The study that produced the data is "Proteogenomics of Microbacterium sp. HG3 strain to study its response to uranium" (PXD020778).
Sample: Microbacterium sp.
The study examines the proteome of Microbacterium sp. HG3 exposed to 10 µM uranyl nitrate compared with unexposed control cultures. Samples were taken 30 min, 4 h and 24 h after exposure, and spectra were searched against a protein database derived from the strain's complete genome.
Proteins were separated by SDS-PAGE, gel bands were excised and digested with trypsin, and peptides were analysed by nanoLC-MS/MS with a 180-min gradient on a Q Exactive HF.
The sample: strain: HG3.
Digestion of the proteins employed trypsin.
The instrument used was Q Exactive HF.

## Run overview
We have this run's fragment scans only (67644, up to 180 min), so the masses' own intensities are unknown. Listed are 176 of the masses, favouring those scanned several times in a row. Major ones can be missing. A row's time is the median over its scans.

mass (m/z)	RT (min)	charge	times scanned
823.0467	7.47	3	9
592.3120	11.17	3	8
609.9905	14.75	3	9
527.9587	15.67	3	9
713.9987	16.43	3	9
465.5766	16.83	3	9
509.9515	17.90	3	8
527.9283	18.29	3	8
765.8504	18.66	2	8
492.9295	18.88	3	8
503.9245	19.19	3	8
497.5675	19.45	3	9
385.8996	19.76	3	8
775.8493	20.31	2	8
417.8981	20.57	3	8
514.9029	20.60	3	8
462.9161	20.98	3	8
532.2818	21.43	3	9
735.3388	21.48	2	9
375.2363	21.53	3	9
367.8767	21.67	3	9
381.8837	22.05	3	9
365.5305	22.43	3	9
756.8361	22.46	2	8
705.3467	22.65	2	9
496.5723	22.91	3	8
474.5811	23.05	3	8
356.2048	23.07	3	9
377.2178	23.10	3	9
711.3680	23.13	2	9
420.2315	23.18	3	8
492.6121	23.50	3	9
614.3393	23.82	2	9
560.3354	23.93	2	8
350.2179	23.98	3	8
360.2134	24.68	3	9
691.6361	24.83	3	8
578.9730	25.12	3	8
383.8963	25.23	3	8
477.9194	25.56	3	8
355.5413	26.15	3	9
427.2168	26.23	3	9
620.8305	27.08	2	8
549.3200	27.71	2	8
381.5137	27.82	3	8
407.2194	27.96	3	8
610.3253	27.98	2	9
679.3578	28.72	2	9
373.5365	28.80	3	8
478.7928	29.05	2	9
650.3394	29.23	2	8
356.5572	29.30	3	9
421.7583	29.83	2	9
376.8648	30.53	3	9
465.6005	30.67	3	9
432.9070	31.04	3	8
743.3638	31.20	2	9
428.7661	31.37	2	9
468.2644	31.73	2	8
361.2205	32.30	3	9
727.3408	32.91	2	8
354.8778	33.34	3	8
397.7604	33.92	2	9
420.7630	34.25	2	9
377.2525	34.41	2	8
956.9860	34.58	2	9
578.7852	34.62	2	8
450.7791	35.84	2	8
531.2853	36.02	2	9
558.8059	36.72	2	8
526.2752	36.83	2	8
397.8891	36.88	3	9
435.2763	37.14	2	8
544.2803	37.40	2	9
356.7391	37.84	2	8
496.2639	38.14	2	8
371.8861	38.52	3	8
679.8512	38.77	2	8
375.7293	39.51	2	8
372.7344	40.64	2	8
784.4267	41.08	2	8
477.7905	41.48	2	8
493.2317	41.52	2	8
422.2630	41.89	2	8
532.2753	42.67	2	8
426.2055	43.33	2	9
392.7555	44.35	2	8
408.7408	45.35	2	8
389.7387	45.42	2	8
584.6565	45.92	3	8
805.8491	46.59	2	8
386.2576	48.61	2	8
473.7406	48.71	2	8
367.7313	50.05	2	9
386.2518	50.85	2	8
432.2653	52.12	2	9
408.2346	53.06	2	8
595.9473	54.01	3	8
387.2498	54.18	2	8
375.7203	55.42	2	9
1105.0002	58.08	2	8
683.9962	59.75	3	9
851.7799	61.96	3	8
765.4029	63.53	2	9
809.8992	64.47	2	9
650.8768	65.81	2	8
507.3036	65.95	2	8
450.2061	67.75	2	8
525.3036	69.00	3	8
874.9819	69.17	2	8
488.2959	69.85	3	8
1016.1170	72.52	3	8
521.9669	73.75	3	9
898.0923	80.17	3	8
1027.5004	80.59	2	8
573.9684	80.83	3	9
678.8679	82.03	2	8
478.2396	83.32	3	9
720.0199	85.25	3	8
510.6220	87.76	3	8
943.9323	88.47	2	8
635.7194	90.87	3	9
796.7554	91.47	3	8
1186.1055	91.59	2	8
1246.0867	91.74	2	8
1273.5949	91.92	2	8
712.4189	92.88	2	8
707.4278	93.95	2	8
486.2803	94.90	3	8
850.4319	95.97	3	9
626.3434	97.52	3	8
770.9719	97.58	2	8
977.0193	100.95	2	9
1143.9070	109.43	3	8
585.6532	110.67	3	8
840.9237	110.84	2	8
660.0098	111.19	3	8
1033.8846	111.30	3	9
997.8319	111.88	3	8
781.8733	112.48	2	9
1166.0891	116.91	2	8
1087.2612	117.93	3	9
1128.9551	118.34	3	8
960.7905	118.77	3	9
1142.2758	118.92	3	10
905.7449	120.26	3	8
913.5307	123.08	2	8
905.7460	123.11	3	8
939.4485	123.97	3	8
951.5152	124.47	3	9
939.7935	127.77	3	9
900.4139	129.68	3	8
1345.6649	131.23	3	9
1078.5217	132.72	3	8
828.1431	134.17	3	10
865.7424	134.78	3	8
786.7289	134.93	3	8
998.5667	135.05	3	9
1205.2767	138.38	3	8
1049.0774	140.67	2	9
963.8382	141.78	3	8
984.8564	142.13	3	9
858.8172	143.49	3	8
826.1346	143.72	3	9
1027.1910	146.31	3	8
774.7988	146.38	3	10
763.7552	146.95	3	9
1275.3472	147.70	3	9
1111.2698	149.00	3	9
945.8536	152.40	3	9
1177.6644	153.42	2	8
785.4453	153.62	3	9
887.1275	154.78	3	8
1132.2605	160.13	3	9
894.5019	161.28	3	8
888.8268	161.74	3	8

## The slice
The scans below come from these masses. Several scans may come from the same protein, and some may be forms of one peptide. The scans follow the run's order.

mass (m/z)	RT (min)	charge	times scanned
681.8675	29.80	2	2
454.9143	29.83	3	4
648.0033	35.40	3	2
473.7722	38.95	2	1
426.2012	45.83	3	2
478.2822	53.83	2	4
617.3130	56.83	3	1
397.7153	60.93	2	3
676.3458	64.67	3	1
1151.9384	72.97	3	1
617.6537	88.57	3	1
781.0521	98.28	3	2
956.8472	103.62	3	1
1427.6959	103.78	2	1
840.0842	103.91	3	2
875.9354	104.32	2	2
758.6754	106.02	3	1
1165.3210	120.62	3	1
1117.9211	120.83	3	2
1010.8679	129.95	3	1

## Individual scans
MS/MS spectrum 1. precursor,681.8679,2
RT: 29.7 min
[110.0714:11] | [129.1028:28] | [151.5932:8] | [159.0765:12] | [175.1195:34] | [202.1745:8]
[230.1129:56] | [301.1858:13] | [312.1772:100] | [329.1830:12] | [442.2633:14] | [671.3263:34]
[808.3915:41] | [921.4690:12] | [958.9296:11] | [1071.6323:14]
Interpretation: TGAVLIHPFDHR (very strong)
From: Threonine ammonia-lyase (ilvA, A0ACD4B3C6, Microbacterium maritypicum)
Ion assignments:
[110.0714:11] (imm H) | [129.1028:28] (unknown) | [151.5932:8] (unknown) | [159.0765:12] (b2) | [175.1195:34] (y1) | [202.1745:8] (unknown)
[230.1129:56] (b3) | [301.1858:13] (a4) | [312.1772:100] (y2) | [329.1830:12] (b4) | [442.2633:14] (b5) | [671.3263:34] (y5)
[808.3915:41] (y6) | [921.4690:12] (y7) | [958.9296:11] (unknown) | [1071.6323:14] (unknown)

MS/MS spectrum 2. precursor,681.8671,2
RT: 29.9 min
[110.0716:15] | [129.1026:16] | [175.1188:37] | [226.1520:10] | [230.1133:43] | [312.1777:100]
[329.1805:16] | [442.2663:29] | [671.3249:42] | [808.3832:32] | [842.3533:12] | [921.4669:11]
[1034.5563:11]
Same precursor as scan 1 and at about the same time. Shared peaks include that scan's b3, b4, b5, y1, y2, y5, y6 and y7.
Interpretation: TGAVLIHPFDHR (very strong)
From: Threonine ammonia-lyase (ilvA, A0ACD4B3C6, Microbacterium maritypicum)
Ion assignments:
[110.0716:15] (imm H) | [129.1026:16] (unknown) | [175.1188:37] (y1) | [226.1520:10] (unknown) | [230.1133:43] (b3) | [312.1777:100] (y2)
[329.1805:16] (b4) | [442.2663:29] (b5) | [671.3249:42] (y5) | [808.3832:32] (y6) | [842.3533:12] (unknown) | [921.4669:11] (y7)
[1034.5563:11] (y8)

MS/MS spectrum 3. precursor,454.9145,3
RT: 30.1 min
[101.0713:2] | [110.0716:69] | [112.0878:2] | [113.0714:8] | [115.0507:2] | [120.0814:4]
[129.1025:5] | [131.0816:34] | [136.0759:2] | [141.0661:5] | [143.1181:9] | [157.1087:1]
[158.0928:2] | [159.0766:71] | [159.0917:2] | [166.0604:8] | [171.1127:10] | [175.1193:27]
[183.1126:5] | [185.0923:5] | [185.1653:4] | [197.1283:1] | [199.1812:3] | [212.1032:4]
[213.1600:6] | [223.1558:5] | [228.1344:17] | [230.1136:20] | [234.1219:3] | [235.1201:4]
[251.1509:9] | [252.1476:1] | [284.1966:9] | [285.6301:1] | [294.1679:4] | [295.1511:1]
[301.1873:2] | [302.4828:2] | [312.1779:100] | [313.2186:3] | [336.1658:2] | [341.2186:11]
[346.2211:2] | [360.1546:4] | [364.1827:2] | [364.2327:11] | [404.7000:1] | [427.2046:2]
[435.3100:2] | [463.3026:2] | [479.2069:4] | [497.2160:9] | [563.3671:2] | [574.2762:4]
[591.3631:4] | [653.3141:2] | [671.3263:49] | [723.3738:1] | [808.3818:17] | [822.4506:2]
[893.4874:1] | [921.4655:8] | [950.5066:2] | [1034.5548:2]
The same neutral mass as scan 1, in a different charge state and at about the same time. Recurring here: scan 1's b2, b3, y1, y2, y5, y6 and y7.
Interpretation: TGAVLIHPFDHR (very strong)
From: Threonine ammonia-lyase (ilvA, A0ACD4B3C6, Microbacterium maritypicum)
Ion assignments:
[101.0713:2] (unknown) | [110.0716:69] (imm H) | [112.0878:2] (imm R-NH3) | [113.0714:8] (unknown) | [115.0507:2] (unknown) | [120.0814:4] (imm F)
[129.1025:5] (unknown) | [131.0816:34] (a2) | [136.0759:2] (unknown) | [141.0661:5] (b2-H2O) | [143.1181:9] (internal AV-CO) | [157.1087:1] (y1-H2O)
[158.0928:2] (y1-NH3) | [159.0766:71] (b2) | [159.0917:2] (unknown) | [166.0604:8] (unknown) | [171.1127:10] (internal AV) | [175.1193:27] (y1)
[183.1126:5] (unknown) | [185.0923:5] (unknown) | [185.1653:4] (internal VL-CO) | [197.1283:1] (unknown) | [199.1812:3] (unknown) | [212.1032:4] (b3-H2O)
[213.1600:6] (internal VL) | [223.1558:5] (internal IH-CO) | [228.1344:17] (internal GAV) | [230.1136:20] (b3) | [234.1219:3] (unknown) | [235.1201:4] (internal HP)
[251.1509:9] (internal IH) | [252.1476:1] (unknown) | [284.1966:9] (internal AVL) | [285.6301:1] (unknown) | [294.1679:4] (y2-H2O) | [295.1511:1] (y2-NH3)
[301.1873:2] (unknown) | [302.4828:2] (unknown) | [312.1779:100] (y2) | [313.2186:3] (unknown) | [336.1658:2] (y5++) | [341.2186:11] (internal GAVL)
[346.2211:2] (unknown) | [360.1546:4] (internal PFD) | [364.1827:2] (unknown) | [364.2327:11] (internal LIH) | [404.7000:1] (y6++) | [427.2046:2] (y3)
[435.3100:2] (unknown) | [463.3026:2] (internal VLIH) | [479.2069:4] (unknown) | [497.2160:9] (internal HPFD) | [563.3671:2] (unknown) | [574.2762:4] (y4)
[591.3631:4] (unknown) | [653.3141:2] (y5-H2O) | [671.3263:49] (y5) | [723.3738:1] (unknown) | [808.3818:17] (y6) | [822.4506:2] (unknown)
[893.4874:1] (unknown) | [921.4655:8] (y7) | [950.5066:2] (unknown) | [1034.5548:2] (y8)

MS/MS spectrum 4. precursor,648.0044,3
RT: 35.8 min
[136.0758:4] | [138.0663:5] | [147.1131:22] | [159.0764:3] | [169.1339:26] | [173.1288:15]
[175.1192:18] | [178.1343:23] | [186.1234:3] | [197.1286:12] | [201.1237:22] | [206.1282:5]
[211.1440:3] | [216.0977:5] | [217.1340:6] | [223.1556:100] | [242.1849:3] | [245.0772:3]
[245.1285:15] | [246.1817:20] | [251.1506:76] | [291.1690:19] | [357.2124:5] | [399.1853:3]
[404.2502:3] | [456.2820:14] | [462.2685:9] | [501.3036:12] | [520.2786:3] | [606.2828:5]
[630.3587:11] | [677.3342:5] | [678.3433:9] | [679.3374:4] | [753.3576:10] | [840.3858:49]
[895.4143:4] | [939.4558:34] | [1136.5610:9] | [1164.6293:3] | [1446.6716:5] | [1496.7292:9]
Interpretation: HLPVSDEYNGDRLTVVK (strong)
From: TerC family protein (F6W70_13010, A0AAD3X2J6, Microbacterium maritypicum)
Ion assignments:
[136.0758:4] (imm Y) | [138.0663:5] (unknown) | [147.1131:22] (y1) | [159.0764:3] (unknown) | [169.1339:26] (internal PV-CO) | [173.1288:15] (y3++)
[175.1192:18] (unknown) | [178.1343:23] (unknown) | [186.1234:3] (unknown) | [197.1286:12] (internal PV) | [201.1237:22] (internal TV) | [206.1282:5] (unknown)
[211.1440:3] (internal LP) | [216.0977:5] (unknown) | [217.1340:6] (unknown) | [223.1556:100] (a2) | [242.1849:3] (unknown) | [245.0772:3] (internal DE)
[245.1285:15] (unknown) | [246.1817:20] (y2) | [251.1506:76] (b2) | [291.1690:19] (unknown) | [357.2124:5] (unknown) | [399.1853:3] (internal PVSD)
[404.2502:3] (unknown) | [456.2820:14] (unknown) | [462.2685:9] (unknown) | [501.3036:12] (unknown) | [520.2786:3] (unknown) | [606.2828:5] (unknown)
[630.3587:11] (unknown) | [677.3342:5] (unknown) | [678.3433:9] (unknown) | [679.3374:4] (unknown) | [753.3576:10] (unknown) | [840.3858:49] (unknown)
[895.4143:4] (unknown) | [939.4558:34] (unknown) | [1136.5610:9] (unknown) | [1164.6293:3] (y10) | [1446.6716:5] (unknown) | [1496.7292:9] (b13)

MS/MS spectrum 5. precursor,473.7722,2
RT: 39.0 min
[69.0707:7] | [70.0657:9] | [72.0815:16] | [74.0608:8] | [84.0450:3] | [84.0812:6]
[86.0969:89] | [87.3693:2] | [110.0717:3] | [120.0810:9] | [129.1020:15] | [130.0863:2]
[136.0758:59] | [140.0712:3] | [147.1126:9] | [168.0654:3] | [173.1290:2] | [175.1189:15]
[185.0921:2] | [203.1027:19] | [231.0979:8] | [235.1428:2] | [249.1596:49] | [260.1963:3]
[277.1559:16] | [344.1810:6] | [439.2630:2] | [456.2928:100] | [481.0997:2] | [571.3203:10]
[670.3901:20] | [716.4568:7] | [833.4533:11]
Interpretation: IYVDPAIR (very strong)
From: AAA family ATPase (NMQ05_00415, A0ACD4BB43, Microbacterium maritypicum)
Ion assignments:
[69.0707:7] (unknown) | [70.0657:9] (imm P) | [72.0815:16] (imm V) | [74.0608:8] (unknown) | [84.0450:3] (unknown) | [84.0812:6] (unknown)
[86.0969:89] (imm L/I) | [87.3693:2] (unknown) | [110.0717:3] (unknown) | [120.0810:9] (unknown) | [129.1020:15] (unknown) | [130.0863:2] (unknown)
[136.0758:59] (imm Y) | [140.0712:3] (unknown) | [147.1126:9] (unknown) | [168.0654:3] (unknown) | [173.1290:2] (unknown) | [175.1189:15] (y1)
[185.0921:2] (unknown) | [203.1027:19] (unknown) | [231.0979:8] (unknown) | [235.1428:2] (unknown) | [249.1596:49] (a2) | [260.1963:3] (unknown)
[277.1559:16] (b2) | [344.1810:6] (unknown) | [439.2630:2] (y4-NH3) | [456.2928:100] (y4) | [481.0997:2] (unknown) | [571.3203:10] (y5)
[670.3901:20] (y6) | [716.4568:7] (unknown) | [833.4533:11] (y7)

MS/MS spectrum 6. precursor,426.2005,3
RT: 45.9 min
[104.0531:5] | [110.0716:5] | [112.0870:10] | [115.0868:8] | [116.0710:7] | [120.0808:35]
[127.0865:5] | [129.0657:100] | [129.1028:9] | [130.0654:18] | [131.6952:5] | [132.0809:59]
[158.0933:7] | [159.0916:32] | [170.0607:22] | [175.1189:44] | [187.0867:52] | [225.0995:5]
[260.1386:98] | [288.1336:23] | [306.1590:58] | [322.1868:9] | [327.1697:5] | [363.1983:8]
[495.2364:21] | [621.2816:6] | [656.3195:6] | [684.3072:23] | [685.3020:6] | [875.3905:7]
Interpretation: TWPDRWEMR (very strong)
From: D-2-hydroxyacid dehydrogenase (NMQ05_06105, A0ACD4B9U5, Microbacterium maritypicum)
Ion assignments:
[104.0531:5] (imm M) | [110.0716:5] (unknown) | [112.0870:10] (imm R-NH3) | [115.0868:8] (unknown) | [116.0710:7] (unknown) | [120.0808:35] (unknown)
[127.0865:5] (unknown) | [129.0657:100] (unknown) | [129.1028:9] (unknown) | [130.0654:18] (unknown) | [131.6952:5] (unknown) | [132.0809:59] (unknown)
[158.0933:7] (y1-NH3) | [159.0916:32] (imm W) | [170.0607:22] (unknown) | [175.1189:44] (y1) | [187.0867:52] (unknown) | [225.0995:5] (unknown)
[260.1386:98] (a2) | [288.1336:23] (b2) | [306.1590:58] (y2) | [322.1868:9] (unknown) | [327.1697:5] (unknown) | [363.1983:8] (unknown)
[495.2364:21] (y7++) | [621.2816:6] (y4) | [656.3195:6] (b5) | [684.3072:23] (internal PDRWE) | [685.3020:6] (unknown) | [875.3905:7] (y6-NH3)

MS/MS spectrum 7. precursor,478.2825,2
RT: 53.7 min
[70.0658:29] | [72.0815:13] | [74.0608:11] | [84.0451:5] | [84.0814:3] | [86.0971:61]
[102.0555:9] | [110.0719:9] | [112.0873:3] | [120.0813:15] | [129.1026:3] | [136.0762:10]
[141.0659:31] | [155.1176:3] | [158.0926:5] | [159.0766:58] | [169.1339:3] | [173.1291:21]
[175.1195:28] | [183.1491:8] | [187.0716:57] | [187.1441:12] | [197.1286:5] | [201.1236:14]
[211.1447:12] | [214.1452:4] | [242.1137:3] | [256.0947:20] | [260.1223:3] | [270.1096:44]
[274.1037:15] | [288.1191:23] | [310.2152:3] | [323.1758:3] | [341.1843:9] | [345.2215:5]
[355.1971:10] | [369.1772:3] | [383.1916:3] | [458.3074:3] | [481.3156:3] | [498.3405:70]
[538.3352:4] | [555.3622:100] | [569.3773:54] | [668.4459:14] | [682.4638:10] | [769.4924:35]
Interpretation: DATLPLVAR (very strong)
From: Dihydroxyacetone kinase subunit L (dhaL, A0AAD3X1Z9, Microbacterium maritypicum)
Ion assignments:
[70.0658:29] (imm P) | [72.0815:13] (imm V) | [74.0608:11] (imm T) | [84.0451:5] (unknown) | [84.0814:3] (unknown) | [86.0971:61] (imm L/I)
[102.0555:9] (unknown) | [110.0719:9] (unknown) | [112.0873:3] (imm R-NH3) | [120.0813:15] (unknown) | [129.1026:3] (unknown) | [136.0762:10] (unknown)
[141.0659:31] (unknown) | [155.1176:3] (unknown) | [158.0926:5] (y1-NH3) | [159.0766:58] (a2) | [169.1339:3] (unknown) | [173.1291:21] (unknown)
[175.1195:28] (y1) | [183.1491:8] (internal LP-CO) | [187.0716:57] (b2) | [187.1441:12] (unknown) | [197.1286:5] (unknown) | [201.1236:14] (unknown)
[211.1447:12] (internal LP) | [214.1452:4] (unknown) | [242.1137:3] (unknown) | [256.0947:20] (unknown) | [260.1223:3] (a3) | [270.1096:44] (b3-H2O)
[274.1037:15] (unknown) | [288.1191:23] (b3) | [310.2152:3] (internal PLV) | [323.1758:3] (unknown) | [341.1843:9] (unknown) | [345.2215:5] (y3)
[355.1971:10] (unknown) | [369.1772:3] (unknown) | [383.1916:3] (b4-H2O) | [458.3074:3] (y4) | [481.3156:3] (unknown) | [498.3405:70] (unknown)
[538.3352:4] (y5-NH3) | [555.3622:100] (y5) | [569.3773:54] (unknown) | [668.4459:14] (y6) | [682.4638:10] (unknown) | [769.4924:35] (y7)
Looks chimeric with: GESLAPLLR, 2+, precursor 478.28. Ions: b3 (274.10), y4 (498.34), y5 (569.38), y6 (682.46)

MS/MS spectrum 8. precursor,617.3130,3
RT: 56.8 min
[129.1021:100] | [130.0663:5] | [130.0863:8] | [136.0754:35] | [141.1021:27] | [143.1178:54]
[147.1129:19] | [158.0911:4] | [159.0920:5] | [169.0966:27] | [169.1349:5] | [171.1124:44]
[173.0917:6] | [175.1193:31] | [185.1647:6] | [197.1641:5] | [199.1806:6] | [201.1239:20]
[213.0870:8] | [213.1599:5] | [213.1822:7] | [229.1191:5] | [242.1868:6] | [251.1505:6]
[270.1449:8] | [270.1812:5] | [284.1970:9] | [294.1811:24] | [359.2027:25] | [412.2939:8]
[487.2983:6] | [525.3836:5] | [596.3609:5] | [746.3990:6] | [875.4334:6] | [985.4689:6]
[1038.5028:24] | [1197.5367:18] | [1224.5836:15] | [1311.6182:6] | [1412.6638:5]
Interpretation: GIVPATSWYEMQKPSR (moderate) / GLVPATSWYEMQKPSR (very weak)
Mass alone cannot separate the I and L versions.
Ion assignments (top candidate):
[129.1021:100] (unknown) | [130.0663:5] (unknown) | [130.0863:8] (unknown) | [136.0754:35] (imm Y) | [141.1021:27] (internal PA-CO) | [143.1178:54] (a2)
[147.1129:19] (unknown) | [158.0911:4] (y1-NH3) | [159.0920:5] (imm W) | [169.0966:27] (internal PA) | [169.1349:5] (unknown) | [171.1124:44] (b2)
[173.0917:6] (internal AT) | [175.1193:31] (y1) | [185.1647:6] (internal IV-CO) | [197.1641:5] (unknown) | [199.1806:6] (unknown) | [201.1239:20] (unknown)
[213.0870:8] (unknown) | [213.1599:5] (internal IV) | [213.1822:7] (unknown) | [229.1191:5] (unknown) | [242.1868:6] (a3) | [251.1505:6] (unknown)
[270.1449:8] (internal PAT) | [270.1812:5] (b3) | [284.1970:9] (unknown) | [294.1811:24] (unknown) | [359.2027:25] (y3) | [412.2939:8] (unknown)
[487.2983:6] (y4) | [525.3836:5] (unknown) | [596.3609:5] (unknown) | [746.3990:6] (y6) | [875.4334:6] (y7) | [985.4689:6] (unknown)
[1038.5028:24] (y8) | [1197.5367:18] (unknown) | [1224.5836:15] (y9) | [1311.6182:6] (y10) | [1412.6638:5] (y11)

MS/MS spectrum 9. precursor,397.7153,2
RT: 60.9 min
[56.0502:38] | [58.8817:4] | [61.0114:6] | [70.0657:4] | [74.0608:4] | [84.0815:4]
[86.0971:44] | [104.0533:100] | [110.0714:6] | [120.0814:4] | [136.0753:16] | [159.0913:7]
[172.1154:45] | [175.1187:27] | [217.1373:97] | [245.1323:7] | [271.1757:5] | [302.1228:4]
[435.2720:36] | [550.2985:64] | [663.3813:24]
Interpretation: no peptide assigned

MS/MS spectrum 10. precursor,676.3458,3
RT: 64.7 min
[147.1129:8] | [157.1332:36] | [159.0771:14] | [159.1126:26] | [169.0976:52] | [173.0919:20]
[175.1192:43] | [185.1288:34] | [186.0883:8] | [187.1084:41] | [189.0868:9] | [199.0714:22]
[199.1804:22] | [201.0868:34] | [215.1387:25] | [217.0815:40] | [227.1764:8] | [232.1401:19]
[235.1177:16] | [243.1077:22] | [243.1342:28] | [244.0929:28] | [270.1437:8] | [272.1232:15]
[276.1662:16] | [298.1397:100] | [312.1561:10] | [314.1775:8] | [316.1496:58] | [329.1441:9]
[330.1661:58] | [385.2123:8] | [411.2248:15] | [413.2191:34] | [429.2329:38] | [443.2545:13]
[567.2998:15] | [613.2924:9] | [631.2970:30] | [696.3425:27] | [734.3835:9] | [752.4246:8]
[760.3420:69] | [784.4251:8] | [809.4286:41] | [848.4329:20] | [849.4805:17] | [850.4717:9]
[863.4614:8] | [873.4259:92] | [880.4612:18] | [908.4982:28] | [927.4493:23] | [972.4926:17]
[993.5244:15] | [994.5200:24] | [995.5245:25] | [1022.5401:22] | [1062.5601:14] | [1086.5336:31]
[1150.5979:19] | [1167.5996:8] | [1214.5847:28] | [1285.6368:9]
Interpretation: VSELIAEAGANVIEAM(+15.99)HTR (very strong)
From: Threonine ammonia-lyase (ilvA, A0ACD4B3C6, Microbacterium maritypicum)
Ion assignments:
[147.1129:8] (unknown) | [157.1332:36] (internal IA-CO) | [159.0771:14] (unknown) | [159.1126:26] (a2) | [169.0976:52] (b2-H2O) | [173.0919:20] (internal AE-CO)
[175.1192:43] (y1) | [185.1288:34] (internal IA) | [186.0883:8] (internal AN) | [187.1084:41] (b2) | [189.0868:9] (internal SE-CO) | [199.0714:22] (internal SE-H2O)
[199.1804:22] (internal LI-CO) | [201.0868:34] (internal AE) | [215.1387:25] (internal EL-CO) | [217.0815:40] (internal SE) | [227.1764:8] (internal LI) | [232.1401:19] (unknown)
[235.1177:16] (unknown) | [243.1077:22] (internal GAN) | [243.1342:28] (internal EL) | [244.0929:28] (unknown) | [270.1437:8] (unknown) | [272.1232:15] (y4-NH3++)
[276.1662:16] (y2) | [298.1397:100] (b3-H2O) | [312.1561:10] (internal SEL-H2O) | [314.1775:8] (unknown) | [316.1496:58] (b3) | [329.1441:9] (internal AEAG)
[330.1661:58] (internal SEL) | [385.2123:8] (unknown) | [411.2248:15] (b4-H2O) | [413.2191:34] (y3) | [429.2329:38] (b4) | [443.2545:13] (unknown)
[567.2998:15] (y5-CH4SO) | [613.2924:9] (y5-H2O) | [631.2970:30] (y5) | [696.3425:27] (y6-CH4SO) | [734.3835:9] (unknown) | [752.4246:8] (unknown)
[760.3420:69] (y6) | [784.4251:8] (unknown) | [809.4286:41] (y7-CH4SO) | [848.4329:20] (unknown) | [849.4805:17] (unknown) | [850.4717:9] (unknown)
[863.4614:8] (unknown) | [873.4259:92] (y7) | [880.4612:18] (unknown) | [908.4982:28] (y8-CH4SO) | [927.4493:23] (unknown) | [972.4926:17] (y8)
[993.5244:15] (unknown) | [994.5200:24] (unknown) | [995.5245:25] (unknown) | [1022.5401:22] (y9-CH4SO) | [1062.5601:14] (unknown) | [1086.5336:31] (y9)
[1150.5979:19] (y11-CH4SO) | [1167.5996:8] (unknown) | [1214.5847:28] (y11) | [1285.6368:9] (y12)

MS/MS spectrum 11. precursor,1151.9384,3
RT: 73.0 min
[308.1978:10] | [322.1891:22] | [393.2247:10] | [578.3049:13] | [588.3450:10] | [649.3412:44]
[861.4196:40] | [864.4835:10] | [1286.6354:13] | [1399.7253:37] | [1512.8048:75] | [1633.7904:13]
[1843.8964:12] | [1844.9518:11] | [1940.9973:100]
Interpretation: AIHAGQAPDPVTGAIIPPIYQSSTHVQDSVGGLR via the M+1 peak (strong)
From: Cystathionine gamma-synthase (F6W70_03380, A0AAD3X3A2, Microbacterium maritypicum)
Ion assignments:
[308.1978:10] (internal IPP) | [322.1891:22] (b3) | [393.2247:10] (b4) | [578.3049:13] (b6) | [588.3450:10] (y6) | [649.3412:44] (b7)
[861.4196:40] (b9) | [864.4835:10] (unknown) | [1286.6354:13] (b14) | [1399.7253:37] (b15) | [1512.8048:75] (b16) | [1633.7904:13] (y15)
[1843.8964:12] (y17) | [1844.9518:11] (unknown) | [1940.9973:100] (y18)

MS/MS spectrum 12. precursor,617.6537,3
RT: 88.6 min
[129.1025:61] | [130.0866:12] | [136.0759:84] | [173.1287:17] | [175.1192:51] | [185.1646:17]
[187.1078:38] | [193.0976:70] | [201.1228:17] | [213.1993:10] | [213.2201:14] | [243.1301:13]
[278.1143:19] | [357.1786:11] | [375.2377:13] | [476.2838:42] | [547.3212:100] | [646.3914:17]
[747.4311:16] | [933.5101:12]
Interpretation: GYGAEVVLEGETVATSLR (strong)
From: Threonine ammonia-lyase (ilvA, A0ACD4B3C6, Microbacterium maritypicum)
Ion assignments:
[129.1025:61] (unknown) | [130.0866:12] (unknown) | [136.0759:84] (imm Y) | [173.1287:17] (internal TV-CO) | [175.1192:51] (y1) | [185.1646:17] (unknown)
[187.1078:38] (unknown) | [193.0976:70] (a2) | [201.1228:17] (internal TV) | [213.1993:10] (unknown) | [213.2201:14] (unknown) | [243.1301:13] (unknown)
[278.1143:19] (b3) | [357.1786:11] (internal GAEV) | [375.2377:13] (y3) | [476.2838:42] (y4) | [547.3212:100] (y5) | [646.3914:17] (y6)
[747.4311:16] (y7) | [933.5101:12] (y9)

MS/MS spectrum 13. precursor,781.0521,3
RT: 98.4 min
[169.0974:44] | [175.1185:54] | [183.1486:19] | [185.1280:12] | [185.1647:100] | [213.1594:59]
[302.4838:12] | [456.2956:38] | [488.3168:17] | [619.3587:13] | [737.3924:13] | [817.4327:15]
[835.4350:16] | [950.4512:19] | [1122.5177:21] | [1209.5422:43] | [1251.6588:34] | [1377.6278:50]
Interpretation: LVFTGVEAFPASGDDSEMTVLR (strong)
Ion assignments:
[169.0974:44] (internal PA) | [175.1185:54] (y1) | [183.1486:19] (unknown) | [185.1280:12] (unknown) | [185.1647:100] (a2) | [213.1594:59] (b2)
[302.4838:12] (unknown) | [456.2956:38] (unknown) | [488.3168:17] (y4) | [619.3587:13] (y5) | [737.3924:13] (unknown) | [817.4327:15] (b8)
[835.4350:16] (y7) | [950.4512:19] (y8) | [1122.5177:21] (y10) | [1209.5422:43] (y11) | [1251.6588:34] (unknown) | [1377.6278:50] (y13)

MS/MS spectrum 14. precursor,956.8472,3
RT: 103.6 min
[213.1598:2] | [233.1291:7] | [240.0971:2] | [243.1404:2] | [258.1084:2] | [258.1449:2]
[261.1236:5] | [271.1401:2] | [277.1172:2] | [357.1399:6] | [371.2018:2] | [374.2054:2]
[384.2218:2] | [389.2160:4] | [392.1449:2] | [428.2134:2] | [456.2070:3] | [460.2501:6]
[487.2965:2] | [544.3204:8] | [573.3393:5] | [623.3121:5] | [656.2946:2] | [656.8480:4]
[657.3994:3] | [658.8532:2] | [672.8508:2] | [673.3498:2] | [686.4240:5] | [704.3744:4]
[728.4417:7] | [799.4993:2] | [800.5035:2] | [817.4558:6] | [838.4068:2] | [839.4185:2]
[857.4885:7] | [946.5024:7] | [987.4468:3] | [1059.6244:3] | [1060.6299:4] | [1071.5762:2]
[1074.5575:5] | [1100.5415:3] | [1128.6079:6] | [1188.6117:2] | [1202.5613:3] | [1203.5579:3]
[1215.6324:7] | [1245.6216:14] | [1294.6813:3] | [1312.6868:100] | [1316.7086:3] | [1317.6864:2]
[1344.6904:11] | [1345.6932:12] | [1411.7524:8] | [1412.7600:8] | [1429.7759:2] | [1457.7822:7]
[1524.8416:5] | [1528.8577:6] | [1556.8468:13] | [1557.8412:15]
Interpretation: YGIRDVLEQGGGVLVPSGDVEALGQAIR (very strong)
Ion assignments:
[213.1598:2] (internal VL) | [233.1291:7] (unknown) | [240.0971:2] (internal EQ-H2O) | [243.1404:2] (unknown) | [258.1084:2] (internal EQ) | [258.1449:2] (unknown)
[261.1236:5] (unknown) | [271.1401:2] (internal GGGV) | [277.1172:2] (unknown) | [357.1399:6] (internal PSGD) | [371.2018:2] (internal RDV) | [374.2054:2] (unknown)
[384.2218:2] (unknown) | [389.2160:4] (unknown) | [392.1449:2] (unknown) | [428.2134:2] (internal LEQG) | [456.2070:3] (internal PSGDV) | [460.2501:6] (unknown)
[487.2965:2] (y4) | [544.3204:8] (y5) | [573.3393:5] (unknown) | [623.3121:5] (b12++) | [656.2946:2] (unknown) | [656.8480:4] (y13++)
[657.3994:3] (y6) | [658.8532:2] (unknown) | [672.8508:2] (b13++) | [673.3498:2] (b13++ isotope) | [686.4240:5] (unknown) | [704.3744:4] (b6)
[728.4417:7] (y7) | [799.4993:2] (unknown) | [800.5035:2] (unknown) | [817.4558:6] (b7) | [838.4068:2] (unknown) | [839.4185:2] (unknown)
[857.4885:7] (y8) | [946.5024:7] (b8) | [987.4468:3] (unknown) | [1059.6244:3] (unknown) | [1060.6299:4] (unknown) | [1071.5762:2] (y10)
[1074.5575:5] (b9) | [1100.5415:3] (unknown) | [1128.6079:6] (y11) | [1188.6117:2] (b11) | [1202.5613:3] (unknown) | [1203.5579:3] (unknown)
[1215.6324:7] (y12) | [1245.6216:14] (b12) | [1294.6813:3] (y13-H2O) | [1312.6868:100] (y13) | [1316.7086:3] (unknown) | [1317.6864:2] (unknown)
[1344.6904:11] (b13) | [1345.6932:12] (b13 isotope) | [1411.7524:8] (y14) | [1412.7600:8] (y14 isotope) | [1429.7759:2] (a14) | [1457.7822:7] (b14)
[1524.8416:5] (y15) | [1528.8577:6] (a15) | [1556.8468:13] (b15) | [1557.8412:15] (b15 isotope)

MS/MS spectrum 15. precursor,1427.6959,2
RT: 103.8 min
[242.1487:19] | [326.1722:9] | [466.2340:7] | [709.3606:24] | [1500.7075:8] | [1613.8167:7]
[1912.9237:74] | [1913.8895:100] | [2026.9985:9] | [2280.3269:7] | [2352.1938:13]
Interpretation: IQC(+57.02)TPDLLPSDITGNQIYDAATGSFR via the M+1 peak (weak)
From: AAA family ATPase (NMQ05_00415, A0ACD4BB43, Microbacterium maritypicum), if the peptide is right
Ion assignments:
[242.1487:19] (b2) | [326.1722:9] (internal PDL) | [466.2340:7] (y4) | [709.3606:24] (y7) | [1500.7075:8] (y14) | [1613.8167:7] (y15)
[1912.9237:74] (y18) | [1913.8895:100] (unknown) | [2026.9985:9] (unknown) | [2280.3269:7] (unknown) | [2352.1938:13] (unknown)

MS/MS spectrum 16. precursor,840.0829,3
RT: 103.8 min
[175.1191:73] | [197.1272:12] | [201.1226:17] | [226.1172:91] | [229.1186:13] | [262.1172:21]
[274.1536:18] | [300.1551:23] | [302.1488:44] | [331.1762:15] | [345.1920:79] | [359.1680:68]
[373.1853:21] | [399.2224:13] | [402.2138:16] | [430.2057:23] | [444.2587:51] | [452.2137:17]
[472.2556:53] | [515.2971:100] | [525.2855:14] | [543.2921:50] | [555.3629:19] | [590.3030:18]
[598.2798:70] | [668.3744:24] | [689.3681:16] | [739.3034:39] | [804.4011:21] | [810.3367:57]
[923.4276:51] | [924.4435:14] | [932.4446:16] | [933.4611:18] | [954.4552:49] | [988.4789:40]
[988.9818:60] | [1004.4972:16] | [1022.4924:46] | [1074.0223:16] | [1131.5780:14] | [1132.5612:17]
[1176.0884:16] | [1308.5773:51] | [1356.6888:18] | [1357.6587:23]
Interpretation: APGFGIPSLRVDGNDVLAC(+57.02)MAAMR (strong)
Ion assignments:
[175.1191:73] (y1) | [197.1272:12] (unknown) | [201.1226:17] (unknown) | [226.1172:91] (b3) | [229.1186:13] (unknown) | [262.1172:21] (internal GFG)
[274.1536:18] (unknown) | [300.1551:23] (unknown) | [302.1488:44] (internal PGF) | [331.1762:15] (unknown) | [345.1920:79] (a4) | [359.1680:68] (internal PGFG)
[373.1853:21] (b4) | [399.2224:13] (internal DVLA) | [402.2138:16] (a5) | [430.2057:23] (b5) | [444.2587:51] (unknown) | [452.2137:17] (unknown)
[472.2556:53] (internal PGFGI) | [515.2971:100] (a6) | [525.2855:14] (b6-H2O) | [543.2921:50] (b6) | [555.3629:19] (unknown) | [590.3030:18] (unknown)
[598.2798:70] (unknown) | [668.3744:24] (internal PSLRVD) | [689.3681:16] (unknown) | [739.3034:39] (y6) | [804.4011:21] (unknown) | [810.3367:57] (y7)
[923.4276:51] (y8) | [924.4435:14] (unknown) | [932.4446:16] (unknown) | [933.4611:18] (unknown) | [954.4552:49] (unknown) | [988.4789:40] (y18++)
[988.9818:60] (y18++ isotope) | [1004.4972:16] (unknown) | [1022.4924:46] (y9) | [1074.0223:16] (unknown) | [1131.5780:14] (unknown) | [1132.5612:17] (unknown)
[1176.0884:16] (unknown) | [1308.5773:51] (y12) | [1356.6888:18] (unknown) | [1357.6587:23] (unknown)

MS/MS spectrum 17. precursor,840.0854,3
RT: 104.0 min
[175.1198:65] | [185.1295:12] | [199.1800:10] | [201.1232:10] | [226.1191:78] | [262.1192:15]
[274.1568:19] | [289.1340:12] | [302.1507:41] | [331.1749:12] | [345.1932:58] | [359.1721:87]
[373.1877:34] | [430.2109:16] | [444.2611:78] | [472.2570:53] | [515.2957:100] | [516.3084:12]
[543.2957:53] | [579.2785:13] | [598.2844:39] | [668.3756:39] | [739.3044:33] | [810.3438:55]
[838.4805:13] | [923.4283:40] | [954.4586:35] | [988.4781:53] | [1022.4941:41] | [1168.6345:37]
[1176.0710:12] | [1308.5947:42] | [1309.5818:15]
Same precursor as scan 16 and at about the same time. The peaks in common include that scan's b6, y1, y6, y7, y8, y9, y12 and y18++.
Interpretation: APGFGIPSLRVDGNDVLAC(+57.02)MAAMR (strong)
Ion assignments:
[175.1198:65] (y1) | [185.1295:12] (internal LA) | [199.1800:10] (unknown) | [201.1232:10] (internal SL) | [226.1191:78] (b3) | [262.1192:15] (internal GFG)
[274.1568:19] (unknown) | [289.1340:12] (y2-NH3) | [302.1507:41] (internal PGF) | [331.1749:12] (unknown) | [345.1932:58] (a4) | [359.1721:87] (internal PGFG)
[373.1877:34] (b4) | [430.2109:16] (b5) | [444.2611:78] (unknown) | [472.2570:53] (internal PGFGI) | [515.2957:100] (a6) | [516.3084:12] (unknown)
[543.2957:53] (b6) | [579.2785:13] (y5) | [598.2844:39] (unknown) | [668.3756:39] (internal PSLRVD) | [739.3044:33] (y6) | [810.3438:55] (y7)
[838.4805:13] (unknown) | [923.4283:40] (y8) | [954.4586:35] (unknown) | [988.4781:53] (y18++) | [1022.4941:41] (y9) | [1168.6345:37] (unknown)
[1176.0710:12] (unknown) | [1308.5947:42] (y12) | [1309.5818:15] (unknown)

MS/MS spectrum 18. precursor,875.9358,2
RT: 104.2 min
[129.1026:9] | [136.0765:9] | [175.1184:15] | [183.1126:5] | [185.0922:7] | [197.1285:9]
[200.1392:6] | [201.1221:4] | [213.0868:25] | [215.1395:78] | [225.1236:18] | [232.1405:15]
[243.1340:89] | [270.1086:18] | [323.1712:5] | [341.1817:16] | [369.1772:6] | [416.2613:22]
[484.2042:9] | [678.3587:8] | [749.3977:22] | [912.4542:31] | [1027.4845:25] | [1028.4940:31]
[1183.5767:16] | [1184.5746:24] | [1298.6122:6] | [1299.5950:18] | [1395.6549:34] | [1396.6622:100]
Interpretation: ELIPDGVDYAFDAIGR (very strong)
From: Alcohol dehydrogenase catalytic domain-containing protein (F6W70_09440, A0AAD3X5D6, Microbacterium maritypicum)
Ion assignments:
[129.1026:9] (unknown) | [136.0765:9] (imm Y) | [175.1184:15] (y1) | [183.1126:5] (unknown) | [185.0922:7] (internal PD-CO) | [197.1285:9] (unknown)
[200.1392:6] (unknown) | [201.1221:4] (unknown) | [213.0868:25] (internal PD) | [215.1395:78] (a2) | [225.1236:18] (b2-H2O) | [232.1405:15] (y2)
[243.1340:89] (b2) | [270.1086:18] (internal PDG) | [323.1712:5] (unknown) | [341.1817:16] (unknown) | [369.1772:6] (internal PDGV) | [416.2613:22] (y4)
[484.2042:9] (internal PDGVD) | [678.3587:8] (y6) | [749.3977:22] (y7) | [912.4542:31] (y8) | [1027.4845:25] (y9) | [1028.4940:31] (y9 isotope)
[1183.5767:16] (y11) | [1184.5746:24] (unknown) | [1298.6122:6] (y12) | [1299.5950:18] (unknown) | [1395.6549:34] (y13) | [1396.6622:100] (unknown)

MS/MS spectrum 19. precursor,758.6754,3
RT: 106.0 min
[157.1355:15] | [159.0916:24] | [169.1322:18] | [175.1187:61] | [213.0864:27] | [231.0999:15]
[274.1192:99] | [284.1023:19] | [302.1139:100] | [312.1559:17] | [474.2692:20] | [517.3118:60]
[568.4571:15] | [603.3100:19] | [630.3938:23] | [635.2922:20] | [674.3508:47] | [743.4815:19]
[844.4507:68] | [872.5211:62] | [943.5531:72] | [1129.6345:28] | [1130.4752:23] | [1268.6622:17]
Interpretation: DWLTELDSAIGDADHGANM(+15.99)AR (weak)
From: Dihydroxyacetone kinase subunit L (dhaL, A0AAD3X1Z9, Microbacterium maritypicum), if the peptide is right
Ion assignments:
[157.1355:15] (unknown) | [159.0916:24] (imm W) | [169.1322:18] (unknown) | [175.1187:61] (y1) | [213.0864:27] (unknown) | [231.0999:15] (unknown)
[274.1192:99] (a2) | [284.1023:19] (b2-H2O) | [302.1139:100] (b2) | [312.1559:17] (unknown) | [474.2692:20] (unknown) | [517.3118:60] (unknown)
[568.4571:15] (unknown) | [603.3100:19] (unknown) | [630.3938:23] (unknown) | [635.2922:20] (y6) | [674.3508:47] (unknown) | [743.4815:19] (unknown)
[844.4507:68] (unknown) | [872.5211:62] (unknown) | [943.5531:72] (unknown) | [1129.6345:28] (unknown) | [1130.4752:23] (y11) | [1268.6622:17] (unknown)
Looks chimeric with: FHWIM(+15.99)FQPDVIGLAEGIER, 3+, precursor 758.72. Ions: y4 (474.27), y5 (603.31), y6 (674.35), y8 (844.45)

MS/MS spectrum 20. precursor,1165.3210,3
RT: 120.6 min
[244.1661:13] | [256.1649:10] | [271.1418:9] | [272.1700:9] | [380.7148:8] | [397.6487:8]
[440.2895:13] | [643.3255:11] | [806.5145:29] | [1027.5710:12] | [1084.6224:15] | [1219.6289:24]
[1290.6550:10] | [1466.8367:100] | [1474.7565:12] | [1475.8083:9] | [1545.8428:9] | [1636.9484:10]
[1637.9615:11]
Interpretation: GVVAASAGNHAQGVALAAQALGIPATIFMPLGVPVPK (strong)
From: Threonine ammonia-lyase (ilvA, A0ACD4B3C6, Microbacterium maritypicum)
Ion assignments:
[244.1661:13] (y2) | [256.1649:10] (b3) | [271.1418:9] (internal AAQ) | [272.1700:9] (unknown) | [380.7148:8] (unknown) | [397.6487:8] (unknown)
[440.2895:13] (y4) | [643.3255:11] (unknown) | [806.5145:29] (y8) | [1027.5710:12] (unknown) | [1084.6224:15] (y10) | [1219.6289:24] (b14)
[1290.6550:10] (b15) | [1466.8367:100] (y14) | [1474.7565:12] (b17) | [1475.8083:9] (unknown) | [1545.8428:9] (unknown) | [1636.9484:10] (y16)
[1637.9615:11] (y16 isotope)

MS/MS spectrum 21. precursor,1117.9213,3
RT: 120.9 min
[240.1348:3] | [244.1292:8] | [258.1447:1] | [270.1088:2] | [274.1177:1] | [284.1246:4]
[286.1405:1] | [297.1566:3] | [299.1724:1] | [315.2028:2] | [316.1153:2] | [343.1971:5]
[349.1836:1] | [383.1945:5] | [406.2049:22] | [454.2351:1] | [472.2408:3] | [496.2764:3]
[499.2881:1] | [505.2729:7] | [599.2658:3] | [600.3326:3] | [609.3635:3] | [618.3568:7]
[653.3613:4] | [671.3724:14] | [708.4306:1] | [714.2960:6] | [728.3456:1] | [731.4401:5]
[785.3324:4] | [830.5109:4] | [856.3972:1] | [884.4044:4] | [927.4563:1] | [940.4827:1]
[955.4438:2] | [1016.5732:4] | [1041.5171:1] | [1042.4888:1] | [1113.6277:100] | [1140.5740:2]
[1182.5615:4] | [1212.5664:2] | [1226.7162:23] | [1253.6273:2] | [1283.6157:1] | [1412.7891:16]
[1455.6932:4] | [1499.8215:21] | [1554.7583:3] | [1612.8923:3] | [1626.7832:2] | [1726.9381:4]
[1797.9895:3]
Interpretation: TAAVEKAPGDTVEDAVANLSWLPGEVILVGSSR (very strong)
Ion assignments:
[240.1348:3] (internal EK-H2O) | [244.1292:8] (b3) | [258.1447:1] (internal EK) | [270.1088:2] (internal PGD) | [274.1177:1] (internal SW) | [284.1246:4] (internal PGE)
[286.1405:1] (internal DAV) | [297.1566:3] (unknown) | [299.1724:1] (internal ANL) | [315.2028:2] (a4) | [316.1153:2] (internal EDA) | [343.1971:5] (b4)
[349.1836:1] (y3) | [383.1945:5] (internal PGEV) | [406.2049:22] (y4) | [454.2351:1] (b5-H2O) | [472.2408:3] (b5) | [496.2764:3] (internal PGEVI)
[499.2881:1] (unknown) | [505.2729:7] (y5) | [599.2658:3] (internal PGDTVE) | [600.3326:3] (b6) | [609.3635:3] (internal PGEVIL) | [618.3568:7] (y6)
[653.3613:4] (b7-H2O) | [671.3724:14] (b7) | [708.4306:1] (unknown) | [714.2960:6] (unknown) | [728.3456:1] (b15++) | [731.4401:5] (y7)
[785.3324:4] (unknown) | [830.5109:4] (y8) | [856.3972:1] (unknown) | [884.4044:4] (unknown) | [927.4563:1] (unknown) | [940.4827:1] (b10)
[955.4438:2] (unknown) | [1016.5732:4] (y10) | [1041.5171:1] (b11) | [1042.4888:1] (unknown) | [1113.6277:100] (y11) | [1140.5740:2] (unknown)
[1182.5615:4] (unknown) | [1212.5664:2] (unknown) | [1226.7162:23] (y12) | [1253.6273:2] (unknown) | [1283.6157:1] (unknown) | [1412.7891:16] (y13)
[1455.6932:4] (b15) | [1499.8215:21] (y14) | [1554.7583:3] (b16) | [1612.8923:3] (y15) | [1626.7832:2] (unknown) | [1726.9381:4] (y16)
[1797.9895:3] (y17)

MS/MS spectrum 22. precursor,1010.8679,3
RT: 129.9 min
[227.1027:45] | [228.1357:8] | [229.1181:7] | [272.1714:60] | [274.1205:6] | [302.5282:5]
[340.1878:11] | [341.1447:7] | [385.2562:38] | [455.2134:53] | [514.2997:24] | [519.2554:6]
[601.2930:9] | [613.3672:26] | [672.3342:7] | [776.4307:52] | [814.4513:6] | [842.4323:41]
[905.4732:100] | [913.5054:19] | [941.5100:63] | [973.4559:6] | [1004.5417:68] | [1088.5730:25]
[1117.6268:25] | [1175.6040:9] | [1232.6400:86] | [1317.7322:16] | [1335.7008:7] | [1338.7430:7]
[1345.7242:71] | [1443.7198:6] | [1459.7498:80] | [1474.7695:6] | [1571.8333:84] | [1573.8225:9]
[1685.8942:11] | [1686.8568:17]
Interpretation: DRLSEAGLVFSGLNPELDLVEYVELPR (very strong)
Ion assignments:
[227.1027:45] (internal PE) | [228.1357:8] (internal LN) | [229.1181:7] (internal LD) | [272.1714:60] (y2) | [274.1205:6] (unknown) | [302.5282:5] (unknown)
[340.1878:11] (internal PEL) | [341.1447:7] (internal NPE) | [385.2562:38] (y3) | [455.2134:53] (internal PELD) | [514.2997:24] (y4) | [519.2554:6] (unknown)
[601.2930:9] (b5) | [613.3672:26] (y5) | [672.3342:7] (b6) | [776.4307:52] (y6) | [814.4513:6] (unknown) | [842.4323:41] (b8)
[905.4732:100] (y7) | [913.5054:19] (a9) | [941.5100:63] (b9) | [973.4559:6] (unknown) | [1004.5417:68] (y8) | [1088.5730:25] (b10)
[1117.6268:25] (y9) | [1175.6040:9] (b11) | [1232.6400:86] (b12) | [1317.7322:16] (unknown) | [1335.7008:7] (unknown) | [1338.7430:7] (unknown)
[1345.7242:71] (b13) | [1443.7198:6] (unknown) | [1459.7498:80] (b14) | [1474.7695:6] (y12) | [1571.8333:84] (y13) | [1573.8225:9] (unknown)
[1685.8942:11] (y14) | [1686.8568:17] (unknown)

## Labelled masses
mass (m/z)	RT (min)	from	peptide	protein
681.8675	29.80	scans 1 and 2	TGAVLIHPFDHR	ilvA
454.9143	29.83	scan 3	TGAVLIHPFDHR	ilvA
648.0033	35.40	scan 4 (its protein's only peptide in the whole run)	HLPVSDEYNGDRLTVVK	TerC family protein (A0AAD3X2J6) (rests on one peptide)
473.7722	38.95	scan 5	IYVDPAIR	AAA family ATPase (A0ACD4BB43)
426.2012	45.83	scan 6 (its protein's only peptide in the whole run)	TWPDRWEMR	D-2-hydroxyacid dehydrogenase (A0ACD4B9U5) (rests on one peptide)
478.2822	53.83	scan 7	DATLPLVAR	dhaL
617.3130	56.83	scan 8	GIVPATSWYEMQKPSR (I or L uncertain)	-
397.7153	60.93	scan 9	no label	-
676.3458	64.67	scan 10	VSELIAEAGANVIEAM(+15.99)HTR	ilvA
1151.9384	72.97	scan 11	AIHAGQAPDPVTGAIIPPIYQSSTHVQDSVGGLR via the M+1 peak	Cystathionine gamma-synthase (A0AAD3X3A2)
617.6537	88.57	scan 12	GYGAEVVLEGETVATSLR	ilvA
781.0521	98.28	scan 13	LVFTGVEAFPASGDDSEMTVLR	-
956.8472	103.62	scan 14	YGIRDVLEQGGGVLVPSGDVEALGQAIR	-
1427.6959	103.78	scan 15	IQC(+57.02)TPDLLPSDITGNQIYDAATGSFR via the M+1 peak (uncertain)	AAA family ATPase (A0ACD4BB43), if the peptide is right
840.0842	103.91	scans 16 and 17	APGFGIPSLRVDGNDVLAC(+57.02)MAAMR	-
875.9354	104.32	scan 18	ELIPDGVDYAFDAIGR	Alcohol dehydrogenase catalytic domain-containing protein (A0AAD3X5D6)
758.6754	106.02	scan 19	DWLTELDSAIGDADHGANM(+15.99)AR (uncertain)	dhaL, if the peptide is right
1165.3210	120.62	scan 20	GVVAASAGNHAQGVALAAQALGIPATIFMPLGVPVPK	ilvA
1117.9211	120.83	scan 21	TAAVEKAPGDTVEDAVANLSWLPGEVILVGSSR	-
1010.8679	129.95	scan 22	DRLSEAGLVFSGLNPELDLVEYVELPR	-

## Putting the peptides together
- Scans 1, 2, 3, 10, 12 and 20: 4 peptides of Threonine ammonia-lyase (ilvA, A0ACD4B3C6, Microbacterium maritypicum). These scans cover residues 73-109, 115-132, 141-152 and 348-366 of its 409 residues.